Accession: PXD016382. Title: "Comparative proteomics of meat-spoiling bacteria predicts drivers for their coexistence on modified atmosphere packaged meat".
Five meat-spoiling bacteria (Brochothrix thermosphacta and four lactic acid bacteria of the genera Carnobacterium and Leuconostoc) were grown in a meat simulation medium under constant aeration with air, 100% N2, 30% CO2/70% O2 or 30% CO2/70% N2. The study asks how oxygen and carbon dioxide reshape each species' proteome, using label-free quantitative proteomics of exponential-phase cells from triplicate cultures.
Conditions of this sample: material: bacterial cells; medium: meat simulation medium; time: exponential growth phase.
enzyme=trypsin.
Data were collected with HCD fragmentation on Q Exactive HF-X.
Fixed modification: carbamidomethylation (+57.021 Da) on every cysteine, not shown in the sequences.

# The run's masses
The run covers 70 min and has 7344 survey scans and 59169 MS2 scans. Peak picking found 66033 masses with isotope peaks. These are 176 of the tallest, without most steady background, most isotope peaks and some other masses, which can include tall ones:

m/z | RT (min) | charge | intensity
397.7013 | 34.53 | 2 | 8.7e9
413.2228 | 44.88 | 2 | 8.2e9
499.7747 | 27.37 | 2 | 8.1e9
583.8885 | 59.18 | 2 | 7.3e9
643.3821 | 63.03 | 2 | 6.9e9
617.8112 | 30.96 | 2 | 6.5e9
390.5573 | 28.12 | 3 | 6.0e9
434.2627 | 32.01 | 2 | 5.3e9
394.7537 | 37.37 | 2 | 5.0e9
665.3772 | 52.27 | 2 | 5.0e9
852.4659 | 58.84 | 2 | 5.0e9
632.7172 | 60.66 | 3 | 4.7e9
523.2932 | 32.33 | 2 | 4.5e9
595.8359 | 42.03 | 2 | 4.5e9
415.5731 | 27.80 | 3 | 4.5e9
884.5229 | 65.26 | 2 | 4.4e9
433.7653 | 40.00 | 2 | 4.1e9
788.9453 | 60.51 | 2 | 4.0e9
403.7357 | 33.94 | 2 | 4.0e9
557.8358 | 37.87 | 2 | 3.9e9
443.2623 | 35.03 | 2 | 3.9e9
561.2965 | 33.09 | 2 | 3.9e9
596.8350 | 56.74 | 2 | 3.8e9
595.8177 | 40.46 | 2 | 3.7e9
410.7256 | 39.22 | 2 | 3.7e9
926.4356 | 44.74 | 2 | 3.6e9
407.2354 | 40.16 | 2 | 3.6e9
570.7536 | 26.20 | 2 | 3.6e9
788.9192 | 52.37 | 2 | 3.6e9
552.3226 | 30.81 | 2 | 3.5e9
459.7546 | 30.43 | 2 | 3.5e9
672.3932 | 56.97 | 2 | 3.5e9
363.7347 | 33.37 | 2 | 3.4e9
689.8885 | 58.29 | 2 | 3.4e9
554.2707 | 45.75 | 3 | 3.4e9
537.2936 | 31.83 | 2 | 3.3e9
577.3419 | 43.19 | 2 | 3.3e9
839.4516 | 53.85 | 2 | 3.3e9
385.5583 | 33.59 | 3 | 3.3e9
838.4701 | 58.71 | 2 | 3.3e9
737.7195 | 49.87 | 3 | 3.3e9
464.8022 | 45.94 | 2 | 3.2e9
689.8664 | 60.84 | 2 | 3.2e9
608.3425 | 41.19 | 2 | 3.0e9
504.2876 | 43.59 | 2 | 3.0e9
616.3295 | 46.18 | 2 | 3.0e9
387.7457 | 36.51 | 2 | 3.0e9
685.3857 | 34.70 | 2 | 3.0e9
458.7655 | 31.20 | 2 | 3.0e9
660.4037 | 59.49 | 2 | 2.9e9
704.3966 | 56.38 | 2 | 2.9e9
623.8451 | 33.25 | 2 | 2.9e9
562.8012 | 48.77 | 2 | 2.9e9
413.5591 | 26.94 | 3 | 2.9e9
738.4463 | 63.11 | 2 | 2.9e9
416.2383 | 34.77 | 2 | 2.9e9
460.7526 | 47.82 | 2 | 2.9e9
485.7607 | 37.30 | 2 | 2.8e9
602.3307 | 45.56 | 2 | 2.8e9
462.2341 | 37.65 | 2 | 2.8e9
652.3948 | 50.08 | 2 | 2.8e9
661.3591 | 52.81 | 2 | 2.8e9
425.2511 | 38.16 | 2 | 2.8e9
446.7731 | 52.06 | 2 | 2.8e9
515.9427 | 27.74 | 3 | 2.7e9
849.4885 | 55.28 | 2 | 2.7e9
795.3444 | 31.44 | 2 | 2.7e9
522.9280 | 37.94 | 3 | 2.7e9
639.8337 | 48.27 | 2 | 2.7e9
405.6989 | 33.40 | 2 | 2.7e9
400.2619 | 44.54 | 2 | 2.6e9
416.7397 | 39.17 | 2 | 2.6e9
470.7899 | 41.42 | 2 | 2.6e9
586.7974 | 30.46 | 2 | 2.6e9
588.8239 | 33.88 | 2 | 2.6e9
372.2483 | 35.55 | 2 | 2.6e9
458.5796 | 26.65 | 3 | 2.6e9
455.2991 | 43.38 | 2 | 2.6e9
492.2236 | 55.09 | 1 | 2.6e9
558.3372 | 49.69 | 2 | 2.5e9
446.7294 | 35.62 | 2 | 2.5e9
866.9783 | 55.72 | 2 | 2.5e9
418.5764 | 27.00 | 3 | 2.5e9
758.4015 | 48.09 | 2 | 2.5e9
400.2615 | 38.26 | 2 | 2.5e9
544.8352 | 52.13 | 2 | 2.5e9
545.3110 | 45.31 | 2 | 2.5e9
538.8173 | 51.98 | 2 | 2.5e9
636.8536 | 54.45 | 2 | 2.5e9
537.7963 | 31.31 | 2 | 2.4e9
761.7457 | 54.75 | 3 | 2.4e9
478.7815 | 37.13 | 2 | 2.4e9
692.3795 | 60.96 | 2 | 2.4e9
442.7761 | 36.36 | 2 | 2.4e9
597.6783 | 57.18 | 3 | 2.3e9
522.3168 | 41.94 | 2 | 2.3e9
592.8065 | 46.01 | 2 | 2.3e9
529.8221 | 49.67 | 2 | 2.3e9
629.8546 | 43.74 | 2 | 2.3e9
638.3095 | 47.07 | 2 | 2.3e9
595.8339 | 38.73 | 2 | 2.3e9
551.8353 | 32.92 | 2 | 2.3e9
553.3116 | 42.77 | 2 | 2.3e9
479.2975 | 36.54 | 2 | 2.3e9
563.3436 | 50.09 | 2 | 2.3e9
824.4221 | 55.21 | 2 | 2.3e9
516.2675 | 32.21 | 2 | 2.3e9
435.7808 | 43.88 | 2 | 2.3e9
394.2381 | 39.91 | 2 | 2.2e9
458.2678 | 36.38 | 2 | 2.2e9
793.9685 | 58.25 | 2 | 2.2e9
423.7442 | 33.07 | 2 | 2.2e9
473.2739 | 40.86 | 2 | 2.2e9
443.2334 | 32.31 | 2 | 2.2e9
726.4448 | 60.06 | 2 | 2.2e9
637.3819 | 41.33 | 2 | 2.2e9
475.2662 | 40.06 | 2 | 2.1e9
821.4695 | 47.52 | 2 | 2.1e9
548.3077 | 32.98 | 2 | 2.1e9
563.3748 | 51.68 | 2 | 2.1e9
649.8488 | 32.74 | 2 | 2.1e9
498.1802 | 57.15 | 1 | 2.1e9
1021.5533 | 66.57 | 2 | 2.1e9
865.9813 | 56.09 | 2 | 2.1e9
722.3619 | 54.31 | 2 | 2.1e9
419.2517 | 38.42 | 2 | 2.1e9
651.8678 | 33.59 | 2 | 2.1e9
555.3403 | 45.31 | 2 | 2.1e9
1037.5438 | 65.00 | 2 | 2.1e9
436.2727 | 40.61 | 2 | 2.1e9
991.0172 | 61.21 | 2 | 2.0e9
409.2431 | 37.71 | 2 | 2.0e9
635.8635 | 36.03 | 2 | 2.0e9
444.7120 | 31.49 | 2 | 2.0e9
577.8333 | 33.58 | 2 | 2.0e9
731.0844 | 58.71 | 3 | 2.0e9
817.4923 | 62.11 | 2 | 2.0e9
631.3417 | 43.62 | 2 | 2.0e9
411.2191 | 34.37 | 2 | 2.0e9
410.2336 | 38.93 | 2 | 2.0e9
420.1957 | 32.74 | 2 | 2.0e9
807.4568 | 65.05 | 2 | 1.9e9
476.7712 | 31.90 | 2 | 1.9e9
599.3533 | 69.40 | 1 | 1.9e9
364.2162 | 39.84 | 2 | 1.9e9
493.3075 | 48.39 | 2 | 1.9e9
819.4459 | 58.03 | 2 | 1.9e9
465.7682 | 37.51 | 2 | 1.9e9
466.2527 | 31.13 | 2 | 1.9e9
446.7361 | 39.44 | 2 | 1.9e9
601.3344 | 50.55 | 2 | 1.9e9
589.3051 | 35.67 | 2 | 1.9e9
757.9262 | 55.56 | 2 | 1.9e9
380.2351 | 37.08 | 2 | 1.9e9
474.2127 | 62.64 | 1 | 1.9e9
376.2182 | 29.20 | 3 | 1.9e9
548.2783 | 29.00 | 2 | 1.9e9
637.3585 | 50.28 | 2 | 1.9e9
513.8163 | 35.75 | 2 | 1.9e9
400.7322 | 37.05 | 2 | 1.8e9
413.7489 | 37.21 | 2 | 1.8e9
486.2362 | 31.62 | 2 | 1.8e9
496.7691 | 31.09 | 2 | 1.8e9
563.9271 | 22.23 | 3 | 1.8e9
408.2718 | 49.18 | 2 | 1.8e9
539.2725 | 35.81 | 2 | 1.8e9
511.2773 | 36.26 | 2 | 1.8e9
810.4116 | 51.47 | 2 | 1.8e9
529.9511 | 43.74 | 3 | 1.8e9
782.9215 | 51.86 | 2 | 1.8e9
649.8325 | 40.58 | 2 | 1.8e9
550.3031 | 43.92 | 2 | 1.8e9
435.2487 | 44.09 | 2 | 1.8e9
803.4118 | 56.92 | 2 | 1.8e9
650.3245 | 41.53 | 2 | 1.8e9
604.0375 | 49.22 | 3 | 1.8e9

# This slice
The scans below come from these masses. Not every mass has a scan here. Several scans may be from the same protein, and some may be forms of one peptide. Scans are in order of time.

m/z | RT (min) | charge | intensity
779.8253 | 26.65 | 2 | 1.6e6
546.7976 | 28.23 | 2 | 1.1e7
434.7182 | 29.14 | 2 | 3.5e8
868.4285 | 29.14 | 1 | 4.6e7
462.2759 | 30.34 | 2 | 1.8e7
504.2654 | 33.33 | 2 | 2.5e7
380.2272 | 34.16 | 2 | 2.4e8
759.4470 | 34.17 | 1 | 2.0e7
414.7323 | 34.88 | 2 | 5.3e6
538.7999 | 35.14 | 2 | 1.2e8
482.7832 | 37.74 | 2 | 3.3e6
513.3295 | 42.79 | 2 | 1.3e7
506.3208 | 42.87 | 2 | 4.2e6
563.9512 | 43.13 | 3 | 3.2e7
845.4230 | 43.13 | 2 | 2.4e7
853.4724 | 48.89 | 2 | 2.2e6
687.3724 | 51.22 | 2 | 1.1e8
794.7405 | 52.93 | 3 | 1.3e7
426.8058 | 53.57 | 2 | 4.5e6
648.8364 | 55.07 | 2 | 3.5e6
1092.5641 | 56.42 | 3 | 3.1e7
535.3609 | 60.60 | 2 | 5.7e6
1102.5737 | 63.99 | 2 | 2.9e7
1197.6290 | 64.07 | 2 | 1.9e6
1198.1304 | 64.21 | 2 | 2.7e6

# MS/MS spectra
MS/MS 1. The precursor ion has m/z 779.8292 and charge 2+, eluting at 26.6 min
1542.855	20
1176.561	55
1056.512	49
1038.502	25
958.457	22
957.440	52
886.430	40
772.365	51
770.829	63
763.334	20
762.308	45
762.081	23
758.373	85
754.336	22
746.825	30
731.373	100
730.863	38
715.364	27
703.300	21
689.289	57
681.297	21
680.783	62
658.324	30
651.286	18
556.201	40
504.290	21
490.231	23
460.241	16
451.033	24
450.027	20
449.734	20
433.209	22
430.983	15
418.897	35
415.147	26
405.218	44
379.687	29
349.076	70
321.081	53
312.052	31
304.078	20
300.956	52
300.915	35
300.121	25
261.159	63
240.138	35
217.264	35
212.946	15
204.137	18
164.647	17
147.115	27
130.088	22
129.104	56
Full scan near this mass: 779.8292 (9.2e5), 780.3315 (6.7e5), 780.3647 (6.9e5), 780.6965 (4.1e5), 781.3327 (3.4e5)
Matched peaks: -
Candidate: unidentified

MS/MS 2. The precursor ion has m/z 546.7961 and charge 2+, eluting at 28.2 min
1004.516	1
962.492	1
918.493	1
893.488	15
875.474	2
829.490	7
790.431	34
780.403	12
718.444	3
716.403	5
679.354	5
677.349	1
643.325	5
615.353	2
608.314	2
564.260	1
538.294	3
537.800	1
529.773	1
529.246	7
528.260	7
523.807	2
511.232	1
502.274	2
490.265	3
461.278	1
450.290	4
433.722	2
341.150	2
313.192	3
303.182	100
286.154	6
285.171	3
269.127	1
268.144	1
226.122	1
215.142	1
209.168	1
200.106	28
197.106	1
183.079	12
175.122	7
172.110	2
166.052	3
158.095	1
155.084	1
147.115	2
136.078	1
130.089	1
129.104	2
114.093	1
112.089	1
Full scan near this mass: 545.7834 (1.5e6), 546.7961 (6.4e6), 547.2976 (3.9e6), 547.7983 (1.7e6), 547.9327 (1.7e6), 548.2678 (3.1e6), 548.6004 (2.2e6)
Matched peaks: 147.115 y1; 461.278 y4; 608.314 y5; 679.354 y6; 780.403 y7; 893.488 y8; 200.106 b2; 313.192 b3; 129.104 y1-18; 130.089 y1-17; 615.353 y6-64; 716.403 y7-64; 829.490 y8-64; 875.474 y8-18; 1004.516 y9-17; 502.274 y9-18^2+; 183.079 b2-17; 172.110 a2
Candidate: AQLTAM(ox)NTVK
Confidence: 99%
Lower-ranked matches: none found

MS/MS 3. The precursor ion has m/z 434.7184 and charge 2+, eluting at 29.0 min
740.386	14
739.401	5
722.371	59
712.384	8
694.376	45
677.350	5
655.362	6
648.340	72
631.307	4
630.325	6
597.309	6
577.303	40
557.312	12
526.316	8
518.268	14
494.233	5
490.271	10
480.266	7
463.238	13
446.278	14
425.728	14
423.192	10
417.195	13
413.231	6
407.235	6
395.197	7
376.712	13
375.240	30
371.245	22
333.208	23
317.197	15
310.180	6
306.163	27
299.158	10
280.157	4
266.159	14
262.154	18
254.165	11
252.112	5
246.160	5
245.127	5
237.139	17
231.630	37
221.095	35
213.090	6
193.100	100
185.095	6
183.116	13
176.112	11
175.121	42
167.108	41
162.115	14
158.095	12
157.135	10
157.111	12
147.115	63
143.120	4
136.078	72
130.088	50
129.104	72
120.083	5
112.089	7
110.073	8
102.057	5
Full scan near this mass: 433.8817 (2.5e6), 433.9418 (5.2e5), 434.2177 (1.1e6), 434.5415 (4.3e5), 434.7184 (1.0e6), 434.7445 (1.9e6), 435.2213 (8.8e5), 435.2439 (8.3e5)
Matched peaks: 175.121 y1; 262.154 y2; 375.240 y3; 490.271 y4; 577.303 y5; 648.340 y6; 221.095 b2; 157.111 y1-18; 158.095 y1-17; 245.127 y2-17; 630.325 y6-18; 631.307 y6-17; 193.100 a2; 112.089 immonium R-17; 136.078 immonium Y
Candidate: GYASDISR
Confidence: 99%
Lower-ranked matches: none found

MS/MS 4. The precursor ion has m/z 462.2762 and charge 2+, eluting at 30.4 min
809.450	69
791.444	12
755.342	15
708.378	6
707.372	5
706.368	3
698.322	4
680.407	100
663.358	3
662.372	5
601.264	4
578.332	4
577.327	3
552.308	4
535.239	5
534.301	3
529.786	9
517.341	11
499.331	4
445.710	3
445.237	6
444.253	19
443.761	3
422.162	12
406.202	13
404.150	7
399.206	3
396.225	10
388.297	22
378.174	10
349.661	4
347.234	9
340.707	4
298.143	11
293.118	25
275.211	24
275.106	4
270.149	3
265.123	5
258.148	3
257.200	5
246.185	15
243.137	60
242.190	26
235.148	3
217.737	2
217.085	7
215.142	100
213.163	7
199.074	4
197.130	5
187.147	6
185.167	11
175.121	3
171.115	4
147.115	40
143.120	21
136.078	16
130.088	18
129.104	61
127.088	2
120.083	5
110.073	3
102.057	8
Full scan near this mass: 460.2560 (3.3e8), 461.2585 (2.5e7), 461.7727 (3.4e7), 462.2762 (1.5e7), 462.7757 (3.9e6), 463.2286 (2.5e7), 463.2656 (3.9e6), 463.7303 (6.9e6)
Matched peaks: 147.115 y1; 275.211 y2; 388.297 y3; 517.341 y4; 680.407 y5; 340.707 y5^2+; 809.450 y6; 243.137 b2; 406.202 b3; 129.104 y1-18; 130.088 y1-17; 257.200 y2-18; 499.331 y4-18; 791.444 y6-18; 396.225 y6-18^2+; 215.142 a2; 242.190 internal LK; 265.123 internal EY-28; 275.106 internal EY-18; 293.118 internal EY; 404.150 internal EYE-18; 422.162 internal EYE; 534.301 internal YELK; 102.057 immonium E; 136.078 immonium Y
Candidate: IEYELKK picked at isotope +1
Confidence: 99%
Lower-ranked matches: none found

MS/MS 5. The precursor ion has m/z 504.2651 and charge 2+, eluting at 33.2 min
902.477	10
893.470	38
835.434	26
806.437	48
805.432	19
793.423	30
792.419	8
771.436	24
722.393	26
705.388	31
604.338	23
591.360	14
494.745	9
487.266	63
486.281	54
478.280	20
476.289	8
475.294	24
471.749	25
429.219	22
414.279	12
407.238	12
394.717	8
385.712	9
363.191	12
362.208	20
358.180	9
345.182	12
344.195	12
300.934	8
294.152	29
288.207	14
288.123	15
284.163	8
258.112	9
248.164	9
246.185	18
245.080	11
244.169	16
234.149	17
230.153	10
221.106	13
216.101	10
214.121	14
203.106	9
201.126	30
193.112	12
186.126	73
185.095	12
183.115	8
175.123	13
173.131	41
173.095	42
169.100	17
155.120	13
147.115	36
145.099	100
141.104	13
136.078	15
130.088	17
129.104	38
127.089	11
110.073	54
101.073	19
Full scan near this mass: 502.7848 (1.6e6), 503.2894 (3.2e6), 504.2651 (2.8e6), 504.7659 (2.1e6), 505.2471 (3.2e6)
Matched peaks: 147.115 y1; 294.152 y2; 407.238 y3; 478.280 y4; 591.360 y5; 835.434 y7; 173.095 b2; 288.123 b3; 129.104 y1-18; 130.088 y1-17; 230.153 y2-64; 414.279 y4-64; 771.436 y7-64; 145.099 a2
Candidate: TADEIAIM(ox)K
Confidence: 99%
Lower-ranked matches: none found

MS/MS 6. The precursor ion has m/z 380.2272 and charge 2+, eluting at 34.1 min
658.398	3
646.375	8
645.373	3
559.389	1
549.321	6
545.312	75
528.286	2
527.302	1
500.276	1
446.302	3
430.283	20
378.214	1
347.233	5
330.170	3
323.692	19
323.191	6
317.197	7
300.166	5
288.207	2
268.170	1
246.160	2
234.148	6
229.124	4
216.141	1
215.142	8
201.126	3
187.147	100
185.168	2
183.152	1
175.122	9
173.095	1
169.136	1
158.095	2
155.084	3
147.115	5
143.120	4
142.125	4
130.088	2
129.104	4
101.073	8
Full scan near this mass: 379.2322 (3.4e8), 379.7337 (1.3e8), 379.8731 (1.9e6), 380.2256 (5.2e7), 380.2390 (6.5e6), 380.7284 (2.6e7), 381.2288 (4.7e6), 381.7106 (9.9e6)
Matched peaks: 175.122 y1; 246.160 y2; 317.197 y3; 430.283 y4; 545.312 y5; 658.398 y6; 215.142 b2; 330.170 b3; 158.095 y1-17; 527.302 y5-18; 528.286 y5-17; 187.147 a2; 201.126 internal ID-28; 229.124 internal ID
Candidate: TIDLAAR
Confidence: 99%
Lower-ranked matches: none found

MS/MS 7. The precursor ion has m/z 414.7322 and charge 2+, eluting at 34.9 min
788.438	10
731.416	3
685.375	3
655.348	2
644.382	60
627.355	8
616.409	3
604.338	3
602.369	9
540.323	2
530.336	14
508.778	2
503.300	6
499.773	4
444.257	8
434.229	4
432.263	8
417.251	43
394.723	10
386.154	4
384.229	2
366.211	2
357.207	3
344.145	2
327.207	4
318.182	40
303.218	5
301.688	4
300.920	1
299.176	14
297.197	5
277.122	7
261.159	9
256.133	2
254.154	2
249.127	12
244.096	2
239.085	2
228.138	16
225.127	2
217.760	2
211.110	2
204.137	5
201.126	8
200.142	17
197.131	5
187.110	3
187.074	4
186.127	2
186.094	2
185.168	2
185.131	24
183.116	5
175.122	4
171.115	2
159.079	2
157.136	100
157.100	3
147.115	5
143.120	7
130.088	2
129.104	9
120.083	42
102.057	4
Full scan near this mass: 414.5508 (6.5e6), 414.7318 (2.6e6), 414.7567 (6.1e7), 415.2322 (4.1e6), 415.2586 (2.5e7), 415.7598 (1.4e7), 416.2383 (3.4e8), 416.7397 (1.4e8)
Matched peaks: -
Candidate: no reliable match

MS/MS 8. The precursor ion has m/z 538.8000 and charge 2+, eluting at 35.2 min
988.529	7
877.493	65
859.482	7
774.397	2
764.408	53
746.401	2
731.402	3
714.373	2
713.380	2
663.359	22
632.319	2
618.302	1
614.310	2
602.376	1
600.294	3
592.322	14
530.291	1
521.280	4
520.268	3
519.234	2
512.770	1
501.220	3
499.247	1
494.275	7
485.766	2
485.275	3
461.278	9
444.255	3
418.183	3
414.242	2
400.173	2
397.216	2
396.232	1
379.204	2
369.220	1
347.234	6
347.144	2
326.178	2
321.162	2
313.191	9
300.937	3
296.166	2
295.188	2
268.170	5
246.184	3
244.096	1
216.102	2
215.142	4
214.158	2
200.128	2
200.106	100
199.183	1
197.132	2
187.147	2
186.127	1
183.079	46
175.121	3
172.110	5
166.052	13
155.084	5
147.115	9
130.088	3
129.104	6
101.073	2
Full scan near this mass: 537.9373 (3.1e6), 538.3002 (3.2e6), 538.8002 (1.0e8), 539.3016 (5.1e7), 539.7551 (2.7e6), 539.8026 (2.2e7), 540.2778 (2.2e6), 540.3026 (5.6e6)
Compared with scan 2, this peptide measures about 15.99 Da lighter. The peaks in common include scan 2's b2, b3, y1 and y4. Moved by the same mass: that scan's y5 to 592.322, y6 to 663.359, y7 to 764.408, y8 to 877.493.
Matched peaks: 147.115 y1; 246.184 y2; 347.234 y3; 461.278 y4; 592.322 y5; 663.359 y6; 764.408 y7; 877.493 y8; 200.106 b2; 313.191 b3; 414.242 b4; 485.275 b5; 129.104 y1-18; 130.088 y1-17; 444.255 y4-17; 746.401 y7-18; 859.482 y8-18; 988.529 y9-17; 494.275 y9-18^2+; 183.079 b2-17; 296.166 b3-17; 396.232 b4-18; 397.216 b4-17; 172.110 a2; 530.291 p-17^2+; 187.147 internal LT-28; 197.132 internal LT-18; 215.142 internal LT; 216.102 internal NT; 347.144 internal MNT; 418.183 internal TAMN; 101.073 immonium Q
Candidate: AQLTAMNTVK
Confidence: 99%
Lower-ranked matches: none found

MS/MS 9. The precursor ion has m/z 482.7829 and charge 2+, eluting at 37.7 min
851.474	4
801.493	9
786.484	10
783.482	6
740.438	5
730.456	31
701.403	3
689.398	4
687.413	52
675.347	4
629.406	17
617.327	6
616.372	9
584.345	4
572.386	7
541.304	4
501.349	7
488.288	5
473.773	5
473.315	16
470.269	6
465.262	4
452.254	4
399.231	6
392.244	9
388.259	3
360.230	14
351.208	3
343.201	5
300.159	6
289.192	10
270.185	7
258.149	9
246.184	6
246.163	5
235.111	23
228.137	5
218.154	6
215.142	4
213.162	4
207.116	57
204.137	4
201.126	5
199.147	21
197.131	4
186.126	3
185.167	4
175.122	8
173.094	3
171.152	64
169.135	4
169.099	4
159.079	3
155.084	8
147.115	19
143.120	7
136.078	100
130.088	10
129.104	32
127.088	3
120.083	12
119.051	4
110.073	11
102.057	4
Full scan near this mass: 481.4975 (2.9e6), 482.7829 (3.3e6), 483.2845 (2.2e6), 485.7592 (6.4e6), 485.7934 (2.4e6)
Matched peaks: 147.115 y1; 246.184 y2; 360.230 y3; 473.315 y4; 572.386 y5; 629.406 y6; 730.456 y7; 801.493 y8; 235.111 b2; 129.104 y1-18; 130.088 y1-17; 343.201 y3-17; 783.482 y8-18; 392.244 y8-18^2+; 207.116 a2; 473.773 p-18^2+; 155.084 internal AT-18; 159.079 internal TG; 173.094 internal AT; 185.167 internal VI-28; 213.162 internal VI; 228.137 internal IN; 258.149 internal TGV; 270.185 internal GVI; 136.078 immonium Y
Candidate: YATGVINVK
Confidence: 99%
Lower-ranked matches: none found

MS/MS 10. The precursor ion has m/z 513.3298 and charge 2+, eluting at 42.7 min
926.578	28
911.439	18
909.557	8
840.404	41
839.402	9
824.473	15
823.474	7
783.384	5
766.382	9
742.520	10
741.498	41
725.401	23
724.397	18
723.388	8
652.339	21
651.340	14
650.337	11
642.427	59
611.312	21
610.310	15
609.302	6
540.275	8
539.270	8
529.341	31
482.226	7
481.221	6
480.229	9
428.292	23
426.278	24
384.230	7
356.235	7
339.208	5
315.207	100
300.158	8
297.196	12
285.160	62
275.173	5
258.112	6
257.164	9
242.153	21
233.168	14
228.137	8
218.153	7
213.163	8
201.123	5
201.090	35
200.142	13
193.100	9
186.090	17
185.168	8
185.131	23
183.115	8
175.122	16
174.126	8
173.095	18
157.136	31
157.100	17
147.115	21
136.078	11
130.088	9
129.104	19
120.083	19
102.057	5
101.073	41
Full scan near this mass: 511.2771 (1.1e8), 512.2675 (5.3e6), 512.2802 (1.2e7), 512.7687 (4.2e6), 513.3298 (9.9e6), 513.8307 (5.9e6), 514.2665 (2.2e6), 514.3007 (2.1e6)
Matched peaks: 147.115 y1; 218.153 y2; 315.207 y3; 428.292 y4; 529.341 y5; 642.427 y6; 741.498 y7; 926.578 y9; 157.100 b2; 285.160 b3; 384.230 b4; 130.088 y1-17; 200.142 y2-18; 297.196 y3-18; 426.278 y8-18^2+; 909.557 y9-17; 129.104 a2; 257.164 a3; 356.235 a4; 185.168 internal VL-28; 186.090 internal GQ; 213.163 internal VL; 228.137 internal QV; 101.073 immonium Q
Candidate: VGQVLTLPAK
Confidence: 99%
Lower-ranked matches: none found

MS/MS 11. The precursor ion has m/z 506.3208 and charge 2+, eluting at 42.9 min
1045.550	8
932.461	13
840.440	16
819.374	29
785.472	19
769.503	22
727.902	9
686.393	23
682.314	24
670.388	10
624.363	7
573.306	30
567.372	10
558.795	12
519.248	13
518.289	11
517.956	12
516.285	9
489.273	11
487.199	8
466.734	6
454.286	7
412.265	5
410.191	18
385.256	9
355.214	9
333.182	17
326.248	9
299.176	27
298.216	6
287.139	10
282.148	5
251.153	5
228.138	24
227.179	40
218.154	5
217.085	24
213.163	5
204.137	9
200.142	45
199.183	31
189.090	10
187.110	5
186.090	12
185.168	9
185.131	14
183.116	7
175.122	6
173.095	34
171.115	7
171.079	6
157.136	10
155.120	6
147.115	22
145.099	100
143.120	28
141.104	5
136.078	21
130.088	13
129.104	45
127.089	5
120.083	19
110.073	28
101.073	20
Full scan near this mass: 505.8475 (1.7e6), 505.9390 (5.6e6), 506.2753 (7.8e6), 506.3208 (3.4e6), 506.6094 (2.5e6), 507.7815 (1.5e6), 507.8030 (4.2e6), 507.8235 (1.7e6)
Matched peaks: 147.115 y1; 204.137 y2; 516.285 y6; 573.306 y7; 686.393 y8; 227.179 b2; 326.248 b3; 129.104 y1-18; 130.088 y1-17; 187.110 y2-17; 199.183 a2
Candidate: ILVLGPSGAGK
Confidence: 99%
Lower-ranked matches: none found
Looks chimeric with: TANIALIHYADGEK, charge 3, m/z 505.94; its peaks: 173.095 b2; 287.139 b3; 333.182 y3; 519.248 y5; 682.314 y6; 819.374 y7; 932.461 y8; 1045.550 y9

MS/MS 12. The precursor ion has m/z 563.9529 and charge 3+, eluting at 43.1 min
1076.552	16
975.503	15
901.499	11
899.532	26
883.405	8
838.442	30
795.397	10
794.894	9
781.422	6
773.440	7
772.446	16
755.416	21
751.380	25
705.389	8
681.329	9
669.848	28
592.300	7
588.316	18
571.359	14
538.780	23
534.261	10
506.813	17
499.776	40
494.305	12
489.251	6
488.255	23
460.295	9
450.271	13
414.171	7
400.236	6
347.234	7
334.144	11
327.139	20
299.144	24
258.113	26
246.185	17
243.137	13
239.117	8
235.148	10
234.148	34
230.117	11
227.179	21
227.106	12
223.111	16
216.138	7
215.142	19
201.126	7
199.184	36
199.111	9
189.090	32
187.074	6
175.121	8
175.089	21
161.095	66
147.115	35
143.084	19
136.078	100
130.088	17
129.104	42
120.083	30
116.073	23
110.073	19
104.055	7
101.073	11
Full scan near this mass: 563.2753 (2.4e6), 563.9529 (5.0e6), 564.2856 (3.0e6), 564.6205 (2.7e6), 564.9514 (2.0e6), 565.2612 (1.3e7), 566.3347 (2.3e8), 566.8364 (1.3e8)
Matched peaks: 147.115 y1; 234.148 y2; 347.234 y3; 494.305 y4; 781.422 y7; 838.442 y8; 975.503 y9; 488.255 y9^2+; 1076.552 y10; 538.780 y10^2+; 588.316 y11^2+; 669.848 y12^2+; 751.380 y13^2+; 794.894 y14^2+; 189.090 b2; 129.104 y1-18; 130.088 y1-17; 216.138 y2-18; 334.144 b3-18; 161.095 a2; 187.074 internal AD; 201.126 internal VT; 230.117 internal GTA; 239.117 internal TH; 299.144 internal YY-28; 327.139 internal YY; 414.171 internal SYY; 110.073 immonium H; 120.083 immonium F; 136.078 immonium Y; 795.397 y14^2+ iso1
Candidate: TSYYVTHGTADFLSK
Confidence: 99%
Lower-ranked matches: none found

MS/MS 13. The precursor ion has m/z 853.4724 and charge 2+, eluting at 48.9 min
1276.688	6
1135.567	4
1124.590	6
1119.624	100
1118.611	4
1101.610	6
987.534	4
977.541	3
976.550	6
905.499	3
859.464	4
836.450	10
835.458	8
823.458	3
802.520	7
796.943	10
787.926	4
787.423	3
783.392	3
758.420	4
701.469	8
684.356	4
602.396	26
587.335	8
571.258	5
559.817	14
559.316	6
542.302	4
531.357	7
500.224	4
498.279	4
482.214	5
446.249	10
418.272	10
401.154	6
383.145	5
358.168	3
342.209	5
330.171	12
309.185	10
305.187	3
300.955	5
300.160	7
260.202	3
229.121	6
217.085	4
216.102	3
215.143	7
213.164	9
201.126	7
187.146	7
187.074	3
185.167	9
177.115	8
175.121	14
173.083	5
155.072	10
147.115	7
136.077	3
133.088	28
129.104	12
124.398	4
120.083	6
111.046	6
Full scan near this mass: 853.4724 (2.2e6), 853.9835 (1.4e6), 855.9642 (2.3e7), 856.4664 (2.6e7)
Matched peaks: -
Candidate: unassigned

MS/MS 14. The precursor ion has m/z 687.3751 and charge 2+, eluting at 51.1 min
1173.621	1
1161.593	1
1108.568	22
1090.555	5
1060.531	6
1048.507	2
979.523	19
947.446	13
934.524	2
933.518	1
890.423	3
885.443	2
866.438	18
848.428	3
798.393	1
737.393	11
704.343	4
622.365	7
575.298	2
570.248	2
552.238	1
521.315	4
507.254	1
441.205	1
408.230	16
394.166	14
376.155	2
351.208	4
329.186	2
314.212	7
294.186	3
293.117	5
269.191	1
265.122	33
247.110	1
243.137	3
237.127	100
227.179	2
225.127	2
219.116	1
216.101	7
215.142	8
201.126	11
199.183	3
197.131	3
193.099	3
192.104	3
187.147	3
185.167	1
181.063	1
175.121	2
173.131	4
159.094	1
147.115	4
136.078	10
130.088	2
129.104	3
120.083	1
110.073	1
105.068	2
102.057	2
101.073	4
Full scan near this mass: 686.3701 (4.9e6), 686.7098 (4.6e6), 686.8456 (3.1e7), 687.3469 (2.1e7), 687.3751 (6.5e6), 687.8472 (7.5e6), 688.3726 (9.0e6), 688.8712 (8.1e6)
Matched peaks: 175.121 y1; 575.298 y5; 704.343 y6; 890.423 y7; 947.446 y8; 1060.531 y9; 1173.621 y10; 201.126 b2; 314.212 b3; 173.131 a2; 101.073 immonium Q; 102.057 immonium E; 159.094 immonium W
Candidate: SLILGWENSQAR
Confidence: 90%
Lower-ranked matches: none found

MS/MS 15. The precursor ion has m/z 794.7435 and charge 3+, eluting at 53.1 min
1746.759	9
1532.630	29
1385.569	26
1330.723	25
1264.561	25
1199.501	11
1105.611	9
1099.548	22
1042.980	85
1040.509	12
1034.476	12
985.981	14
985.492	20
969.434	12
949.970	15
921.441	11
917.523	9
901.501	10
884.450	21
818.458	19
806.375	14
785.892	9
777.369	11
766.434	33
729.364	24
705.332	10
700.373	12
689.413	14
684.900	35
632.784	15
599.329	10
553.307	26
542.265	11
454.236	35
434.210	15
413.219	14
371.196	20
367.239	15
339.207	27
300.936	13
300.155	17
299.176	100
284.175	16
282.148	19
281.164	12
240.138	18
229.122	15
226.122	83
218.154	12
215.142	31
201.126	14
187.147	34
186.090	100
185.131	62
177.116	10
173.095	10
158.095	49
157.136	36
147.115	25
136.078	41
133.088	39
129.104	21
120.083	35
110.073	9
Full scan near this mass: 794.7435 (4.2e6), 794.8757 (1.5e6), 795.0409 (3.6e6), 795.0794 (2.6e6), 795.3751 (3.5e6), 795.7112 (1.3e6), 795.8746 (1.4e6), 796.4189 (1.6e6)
Matched peaks: 147.115 y1; 218.154 y2; 689.413 y7; 818.458 y8; 917.523 y9; 1105.611 y11; 553.307 y11^2+; 1330.723 y13; 884.450 y18^2+; 949.970 y19^2+; 985.492 y20^2+; 1099.548 y22^2+; 185.131 b2; 729.364 b8; 129.104 y1-18; 201.126 y2-17; 1034.476 b11-18; 157.136 a2; 371.196 internal AIDA; 110.073 immonium H
Candidate: IAIDAMGGDHAPQSTVEGVMLAAK
Confidence: 99%
Lower-ranked matches: none found

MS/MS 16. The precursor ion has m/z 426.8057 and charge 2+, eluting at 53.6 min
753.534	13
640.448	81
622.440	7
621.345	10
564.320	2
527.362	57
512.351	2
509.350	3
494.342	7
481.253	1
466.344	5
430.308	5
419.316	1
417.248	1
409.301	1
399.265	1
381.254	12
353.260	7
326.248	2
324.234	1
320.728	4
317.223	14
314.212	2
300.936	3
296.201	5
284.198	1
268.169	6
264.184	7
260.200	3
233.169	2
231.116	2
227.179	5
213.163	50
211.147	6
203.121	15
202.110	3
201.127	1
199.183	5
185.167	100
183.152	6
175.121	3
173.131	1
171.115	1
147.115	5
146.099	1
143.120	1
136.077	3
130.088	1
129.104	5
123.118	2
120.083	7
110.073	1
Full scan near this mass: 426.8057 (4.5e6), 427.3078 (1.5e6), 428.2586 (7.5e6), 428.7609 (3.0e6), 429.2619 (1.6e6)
Matched peaks: 147.115 y1; 260.200 y2; 317.223 y3; 430.308 y4; 527.362 y5; 264.184 y5^2+; 640.448 y6; 320.728 y6^2+; 753.534 y7; 213.163 b2; 326.248 b3; 129.104 y1-18; 130.088 y1-17; 185.167 a2; 143.120 internal IG-28; 171.115 internal IG; 183.152 internal LP-28; 199.183 internal IL-28; 211.147 internal LP; 227.179 internal IL; 268.169 internal PIG; 284.198 internal IGL; 324.234 internal ILP; 381.254 internal LPIG
Candidate: VILPIGLK
Confidence: 99%
Lower-ranked matches: none found

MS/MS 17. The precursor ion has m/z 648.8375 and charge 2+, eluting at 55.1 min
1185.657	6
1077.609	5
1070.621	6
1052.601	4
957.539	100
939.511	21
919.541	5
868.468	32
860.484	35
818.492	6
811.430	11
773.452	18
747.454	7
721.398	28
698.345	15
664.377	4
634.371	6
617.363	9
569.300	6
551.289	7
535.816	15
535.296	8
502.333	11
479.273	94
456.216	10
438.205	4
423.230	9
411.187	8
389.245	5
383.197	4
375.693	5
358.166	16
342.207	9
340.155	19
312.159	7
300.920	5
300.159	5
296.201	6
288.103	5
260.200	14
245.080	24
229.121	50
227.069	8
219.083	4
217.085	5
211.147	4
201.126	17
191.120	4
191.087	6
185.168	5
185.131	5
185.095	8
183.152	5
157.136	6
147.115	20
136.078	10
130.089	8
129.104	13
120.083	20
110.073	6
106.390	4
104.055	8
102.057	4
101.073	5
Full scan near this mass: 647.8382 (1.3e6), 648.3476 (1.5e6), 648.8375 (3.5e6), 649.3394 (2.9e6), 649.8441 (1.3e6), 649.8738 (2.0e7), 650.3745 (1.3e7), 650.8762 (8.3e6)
Matched peaks: 147.115 y1; 423.230 y3; 551.289 y4; 664.377 y5; 721.398 y6; 868.468 y7; 939.511 y8; 1052.601 y9; 245.080 b2; 358.166 b3; 129.104 y1-18; 130.089 y1-17; 227.069 b2-18; 340.155 b3-18; 102.057 a1; 217.085 a2; 300.159 internal DLA; 101.073 immonium Q; 120.083 immonium F
Candidate: EDLAFGLQFEK
Confidence: 99%
Lower-ranked matches: none found
Looks chimeric with: MSSATALVGSMLK, charge 2, m/z 648.35; its peaks: 219.083 b2; 260.200 y2; 535.296 y5; 634.371 y6; 747.454 y7; 818.492 y8; 919.541 y9; 1077.609 y11

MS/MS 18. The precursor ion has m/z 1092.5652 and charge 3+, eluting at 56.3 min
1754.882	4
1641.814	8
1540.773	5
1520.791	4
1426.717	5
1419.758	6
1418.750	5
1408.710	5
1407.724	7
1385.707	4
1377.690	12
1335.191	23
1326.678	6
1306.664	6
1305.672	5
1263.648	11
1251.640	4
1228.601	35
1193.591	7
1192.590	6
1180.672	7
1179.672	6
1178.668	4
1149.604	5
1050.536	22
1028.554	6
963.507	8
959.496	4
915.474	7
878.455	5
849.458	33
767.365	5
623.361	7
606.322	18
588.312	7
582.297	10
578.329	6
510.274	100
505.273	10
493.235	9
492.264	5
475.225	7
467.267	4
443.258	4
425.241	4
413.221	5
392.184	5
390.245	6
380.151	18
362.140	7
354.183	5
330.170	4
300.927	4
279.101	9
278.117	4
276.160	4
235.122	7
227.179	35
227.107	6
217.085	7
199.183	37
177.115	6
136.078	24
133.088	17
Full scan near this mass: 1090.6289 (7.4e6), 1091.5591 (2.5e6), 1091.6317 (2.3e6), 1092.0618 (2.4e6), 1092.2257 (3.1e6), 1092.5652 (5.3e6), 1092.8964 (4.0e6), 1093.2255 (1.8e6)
Matched peaks: 276.160 y2; 413.221 y3; 510.274 y4; 623.361 y5; 849.458 y7; 963.507 y8; 1050.536 y9; 1149.604 y10; 1263.648 y11; 1426.717 y12; 1540.773 y13; 1641.814 y14; 1754.882 y15; 1335.191 y24^2+; 1385.707 y25^2+; 227.179 b2; 390.245 b3; 505.273 b4; 606.322 b5; 959.496 b9; 1520.791 b14; 492.264 y4-18; 1408.710 y12-18; 1326.678 y24-17^2+; 588.312 b5-18; 199.183 a2; 578.329 a5; 217.085 internal DT; 227.107 internal PE; 235.122 internal PH; 278.117 internal NY; 279.101 internal YD; 354.183 internal PAGQ; 362.140 internal YDT-18; 380.151 internal YDT; 392.184 internal LYD; 467.267 internal PAGQL; 493.235 internal LYDT; 582.297 internal PAGQLD; 136.078 immonium Y
Candidate: LLYDTPAGQLDYGIITNYNVSNPEIPHEK picked at isotope +1
Confidence: 99%
Lower-ranked matches: none found

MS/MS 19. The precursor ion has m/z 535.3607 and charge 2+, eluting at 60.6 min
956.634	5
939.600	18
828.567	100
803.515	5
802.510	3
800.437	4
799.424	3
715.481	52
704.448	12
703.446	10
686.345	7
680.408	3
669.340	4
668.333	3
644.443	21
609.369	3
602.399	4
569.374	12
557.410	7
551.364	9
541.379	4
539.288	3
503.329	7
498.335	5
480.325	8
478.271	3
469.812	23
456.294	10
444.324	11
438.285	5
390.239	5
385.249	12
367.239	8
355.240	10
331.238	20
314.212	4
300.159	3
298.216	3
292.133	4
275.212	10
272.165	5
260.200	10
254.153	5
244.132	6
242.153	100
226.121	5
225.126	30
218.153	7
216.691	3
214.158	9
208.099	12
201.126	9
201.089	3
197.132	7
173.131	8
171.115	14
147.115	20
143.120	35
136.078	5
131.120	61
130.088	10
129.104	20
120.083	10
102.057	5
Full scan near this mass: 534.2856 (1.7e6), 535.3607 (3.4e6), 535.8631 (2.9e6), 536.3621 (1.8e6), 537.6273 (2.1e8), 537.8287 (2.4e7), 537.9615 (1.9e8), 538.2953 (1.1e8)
Matched peaks: 147.115 y1; 260.200 y2; 331.238 y3; 444.324 y4; 557.410 y5; 644.443 y6; 715.481 y7; 828.567 y8; 956.634 y9; 242.153 b2; 355.240 b3; 129.104 y1-18; 130.088 y1-17; 314.212 y3-17; 939.600 y9-17; 469.812 y9-18^2+; 225.126 b2-17; 609.369 b6-17; 214.158 a2; 173.131 internal SL-28; 201.126 internal SL; 254.153 internal LAS-18; 272.165 internal LAS; 298.216 internal LLA; 385.249 internal LASL
Candidate: LQLASLLALK
Confidence: 99%
Lower-ranked matches: none found

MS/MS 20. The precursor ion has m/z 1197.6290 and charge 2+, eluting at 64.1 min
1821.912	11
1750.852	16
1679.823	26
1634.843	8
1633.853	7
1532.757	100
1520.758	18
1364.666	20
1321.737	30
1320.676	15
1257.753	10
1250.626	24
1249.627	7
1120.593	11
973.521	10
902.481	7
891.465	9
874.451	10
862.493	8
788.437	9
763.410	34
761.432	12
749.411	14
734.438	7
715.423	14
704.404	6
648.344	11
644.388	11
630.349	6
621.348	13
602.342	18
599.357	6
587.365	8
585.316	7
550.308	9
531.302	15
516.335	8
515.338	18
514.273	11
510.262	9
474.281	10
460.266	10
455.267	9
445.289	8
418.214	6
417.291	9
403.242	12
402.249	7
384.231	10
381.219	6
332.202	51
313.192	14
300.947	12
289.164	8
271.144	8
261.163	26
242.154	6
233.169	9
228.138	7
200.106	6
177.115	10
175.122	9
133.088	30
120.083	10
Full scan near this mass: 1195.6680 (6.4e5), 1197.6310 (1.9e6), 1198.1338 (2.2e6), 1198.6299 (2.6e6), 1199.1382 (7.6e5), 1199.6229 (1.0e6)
Matched peaks: 175.122 y1; 289.164 y2; 402.249 y3; 515.338 y4; 788.437 y7; 902.481 y8; 973.521 y9; 1120.593 y10; 1249.627 y11; 1320.676 y12; 1532.757 y14; 1679.823 y15; 1750.852 y16; 1821.912 y17; 261.163 b2; 332.202 b3; 445.289 b4; 644.388 b6; 715.423 b7; 862.493 b8; 233.169 a2; 417.291 a4; 200.106 internal QA; 242.154 internal IQ; 271.144 internal QAA; 313.192 internal AIQ; 384.231 internal AIQA; 418.214 internal QAAF; 120.083 immonium F
Candidate: FLAIQAAFPDAEFANGTDLLNR
Confidence: 99%
Lower-ranked matches: none found
Looks chimeric with: AVGLSGYLLGVNPFDQPGVEAYK, charge 2, m/z 1197.64; its peaks: 228.138 b3; 381.219 y3; 510.262 y4; 648.344 b7; 761.432 b8; 763.410 y7; 891.465 y8; 1250.626 y11; 1364.666 y12; 1520.758 y14; 1633.853 y15

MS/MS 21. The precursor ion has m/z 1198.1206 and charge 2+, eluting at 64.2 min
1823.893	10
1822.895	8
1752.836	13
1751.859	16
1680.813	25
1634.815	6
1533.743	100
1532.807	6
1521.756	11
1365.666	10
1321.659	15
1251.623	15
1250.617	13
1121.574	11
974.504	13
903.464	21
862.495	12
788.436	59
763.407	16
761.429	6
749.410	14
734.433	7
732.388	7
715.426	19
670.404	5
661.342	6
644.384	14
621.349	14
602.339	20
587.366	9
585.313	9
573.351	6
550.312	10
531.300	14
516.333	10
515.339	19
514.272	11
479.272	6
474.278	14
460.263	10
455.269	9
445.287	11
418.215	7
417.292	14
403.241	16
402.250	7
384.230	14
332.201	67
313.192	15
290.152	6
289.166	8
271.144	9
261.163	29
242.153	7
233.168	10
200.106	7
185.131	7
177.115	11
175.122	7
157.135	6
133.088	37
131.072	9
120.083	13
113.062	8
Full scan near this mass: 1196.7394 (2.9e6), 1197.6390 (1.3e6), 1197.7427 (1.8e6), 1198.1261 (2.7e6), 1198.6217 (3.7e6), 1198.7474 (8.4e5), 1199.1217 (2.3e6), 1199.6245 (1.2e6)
Against scan 20, the neutral mass is about 0.98 Da heavier. Recurring here: that scan's b6, b7, b8, y1, y2, y3, y4 and y7. Moved by the same mass: that scan's y8 to 903.464, y9 to 974.504, y10 to 1121.574, y11 to 1250.617, y12 to 1321.659.
Matched peaks: 175.122 y1; 289.166 y2; 402.250 y3; 515.339 y4; 788.436 y7; 903.464 y8; 974.504 y9; 1121.574 y10; 1250.617 y11; 1321.659 y12; 1533.743 y14; 1680.813 y15; 1751.859 y16; 1822.895 y17; 261.163 b2; 332.201 b3; 445.287 b4; 573.351 b5; 644.384 b6; 715.426 b7; 862.495 b8; 233.168 a2; 417.292 a4; 157.135 internal LA-28; 185.131 internal LA; 200.106 internal QA; 242.153 internal IQ; 271.144 internal QAA; 290.152 internal AAF; 313.192 internal AIQ; 384.230 internal AIQA; 418.215 internal QAAF; 120.083 immonium F; 1251.623 y11 iso1; 1823.893 y17 iso1
Candidate: FLAIQAAFPDAEFAN(deam)GTDLLNR
Confidence: 99%
Lower-ranked matches: none found

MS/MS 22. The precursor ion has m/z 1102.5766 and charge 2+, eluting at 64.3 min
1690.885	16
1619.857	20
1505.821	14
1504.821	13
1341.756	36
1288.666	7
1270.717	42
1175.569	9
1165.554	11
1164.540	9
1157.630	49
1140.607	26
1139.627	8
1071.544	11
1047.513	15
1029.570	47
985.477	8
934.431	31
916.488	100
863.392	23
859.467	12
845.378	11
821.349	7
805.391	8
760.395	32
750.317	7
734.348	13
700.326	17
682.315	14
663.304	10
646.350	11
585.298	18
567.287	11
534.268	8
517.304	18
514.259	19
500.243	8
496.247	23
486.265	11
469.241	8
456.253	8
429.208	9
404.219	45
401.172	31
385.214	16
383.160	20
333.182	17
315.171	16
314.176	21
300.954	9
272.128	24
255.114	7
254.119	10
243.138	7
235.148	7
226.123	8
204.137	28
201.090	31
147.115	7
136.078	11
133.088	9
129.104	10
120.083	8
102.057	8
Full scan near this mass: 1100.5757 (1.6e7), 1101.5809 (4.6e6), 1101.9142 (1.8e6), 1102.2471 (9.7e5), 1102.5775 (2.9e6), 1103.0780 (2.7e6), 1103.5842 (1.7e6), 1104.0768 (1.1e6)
Matched peaks: 147.115 y1; 204.137 y2; 333.182 y3; 404.219 y4; 517.304 y5; 646.350 y6; 760.395 y7; 859.467 y8; 916.488 y9; 1029.570 y10; 1157.630 y11; 1270.717 y12; 1341.756 y13; 1504.821 y14; 1619.857 y15; 1690.885 y16; 201.090 b2; 272.128 b3; 401.172 b4; 514.259 b5; 585.298 b6; 700.326 b7; 863.392 b8; 934.431 b9; 1047.513 b10; 1175.569 b11; 1288.666 b12; 129.104 y1-18; 315.171 y3-18; 1139.627 y11-18; 1140.607 y11-17; 254.119 b3-18; 383.160 b4-18; 496.247 b5-18; 567.287 b6-18; 682.315 b7-18; 845.378 b8-18; 102.057 a1; 486.265 a5; 243.138 internal EL; 314.176 internal AEL; 385.214 internal AAEL; 456.253 internal VNEI; 136.078 immonium Y; 1505.821 y14 iso1
Candidate: EAAELADYAIQIGVNEIAEGK
Confidence: 99%
Lower-ranked matches: none found

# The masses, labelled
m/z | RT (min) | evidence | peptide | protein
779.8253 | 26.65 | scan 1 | not assigned | -
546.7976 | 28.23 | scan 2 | AQLTAM(ox)NTVK | ykvY
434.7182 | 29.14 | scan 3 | GYASDISR | ykvY
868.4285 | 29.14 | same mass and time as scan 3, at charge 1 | GYASDISR | ykvY
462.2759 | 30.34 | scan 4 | IEYELKK picked at isotope +1 | ykvY
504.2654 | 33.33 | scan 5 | TADEIAIM(ox)K | ykvY
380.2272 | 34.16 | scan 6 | TIDLAAR | ykvY
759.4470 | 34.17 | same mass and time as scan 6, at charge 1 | TIDLAAR | ykvY
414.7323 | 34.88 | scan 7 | not assigned | -
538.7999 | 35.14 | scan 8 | AQLTAMNTVK | ykvY
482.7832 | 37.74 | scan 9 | YATGVINVK | ABC transporter ATP-binding protein (A0A291BY22)
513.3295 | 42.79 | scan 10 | VGQVLTLPAK | LysM domain-containing protein (A0A1D2LCL3)
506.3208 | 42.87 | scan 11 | ILVLGPSGAGK | ABC transporter ATP-binding protein (A0A291BY22)
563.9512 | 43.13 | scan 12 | TSYYVTHGTADFLSK | Monooxygenase (A0A1D2KYR8)
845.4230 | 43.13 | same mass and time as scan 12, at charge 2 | TSYYVTHGTADFLSK | Monooxygenase (A0A1D2KYR8)
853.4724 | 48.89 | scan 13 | not assigned | -
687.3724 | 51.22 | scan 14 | SLILGWENSQAR | Monooxygenase (A0A1D2KYR8)
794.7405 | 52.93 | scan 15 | IAIDAMGGDHAPQSTVEGVMLAAK | plsX
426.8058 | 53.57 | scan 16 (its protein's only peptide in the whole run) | VILPIGLK | Sigma factor regulator C-terminal domain-containing protein (A0A1D2LK05) (rests on one peptide)
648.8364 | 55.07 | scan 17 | EDLAFGLQFEK | ABC transporter ATP-binding protein (A0A291BY22)
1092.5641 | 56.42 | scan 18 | LLYDTPAGQLDYGIITNYNVSNPEIPHEK picked at isotope +1 | Monooxygenase (A0A1D2KYR8)
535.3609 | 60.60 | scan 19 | LQLASLLALK | ABC transporter ATP-binding protein (A0A291BY22)
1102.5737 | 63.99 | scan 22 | EAAELADYAIQIGVNEIAEGK | ykvY
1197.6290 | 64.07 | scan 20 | FLAIQAAFPDAEFANGTDLLNR | ykvY
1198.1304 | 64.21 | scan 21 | FLAIQAAFPDAEFAN(deam)GTDLLNR | ykvY

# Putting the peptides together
- Scans 2, 3, 4, 5, 6, 8, 20, 21 and 22: 7 peptides of Aminopeptidase P family protein (ykvY, A0A1D2LE84). These scans cover residues 113-134, 140-169, 178-184, 230-237, 258-267 and 274-280 of its 365 residues.
- Scans 9, 11, 17 and 19: 4 peptides of ABC transporter ATP-binding protein (CNY62_06685, A0A291BY22). These scans cover residues 40-50, 146-155, 344-354 and 449-457 of its 467 residues.
- Scans 12, 14 and 18: 3 peptides of Monooxygenase (BTBSAS_90075, A0A1D2KYR8). These scans cover residues 2-16, 114-125 and 140-168 of its 169 residues.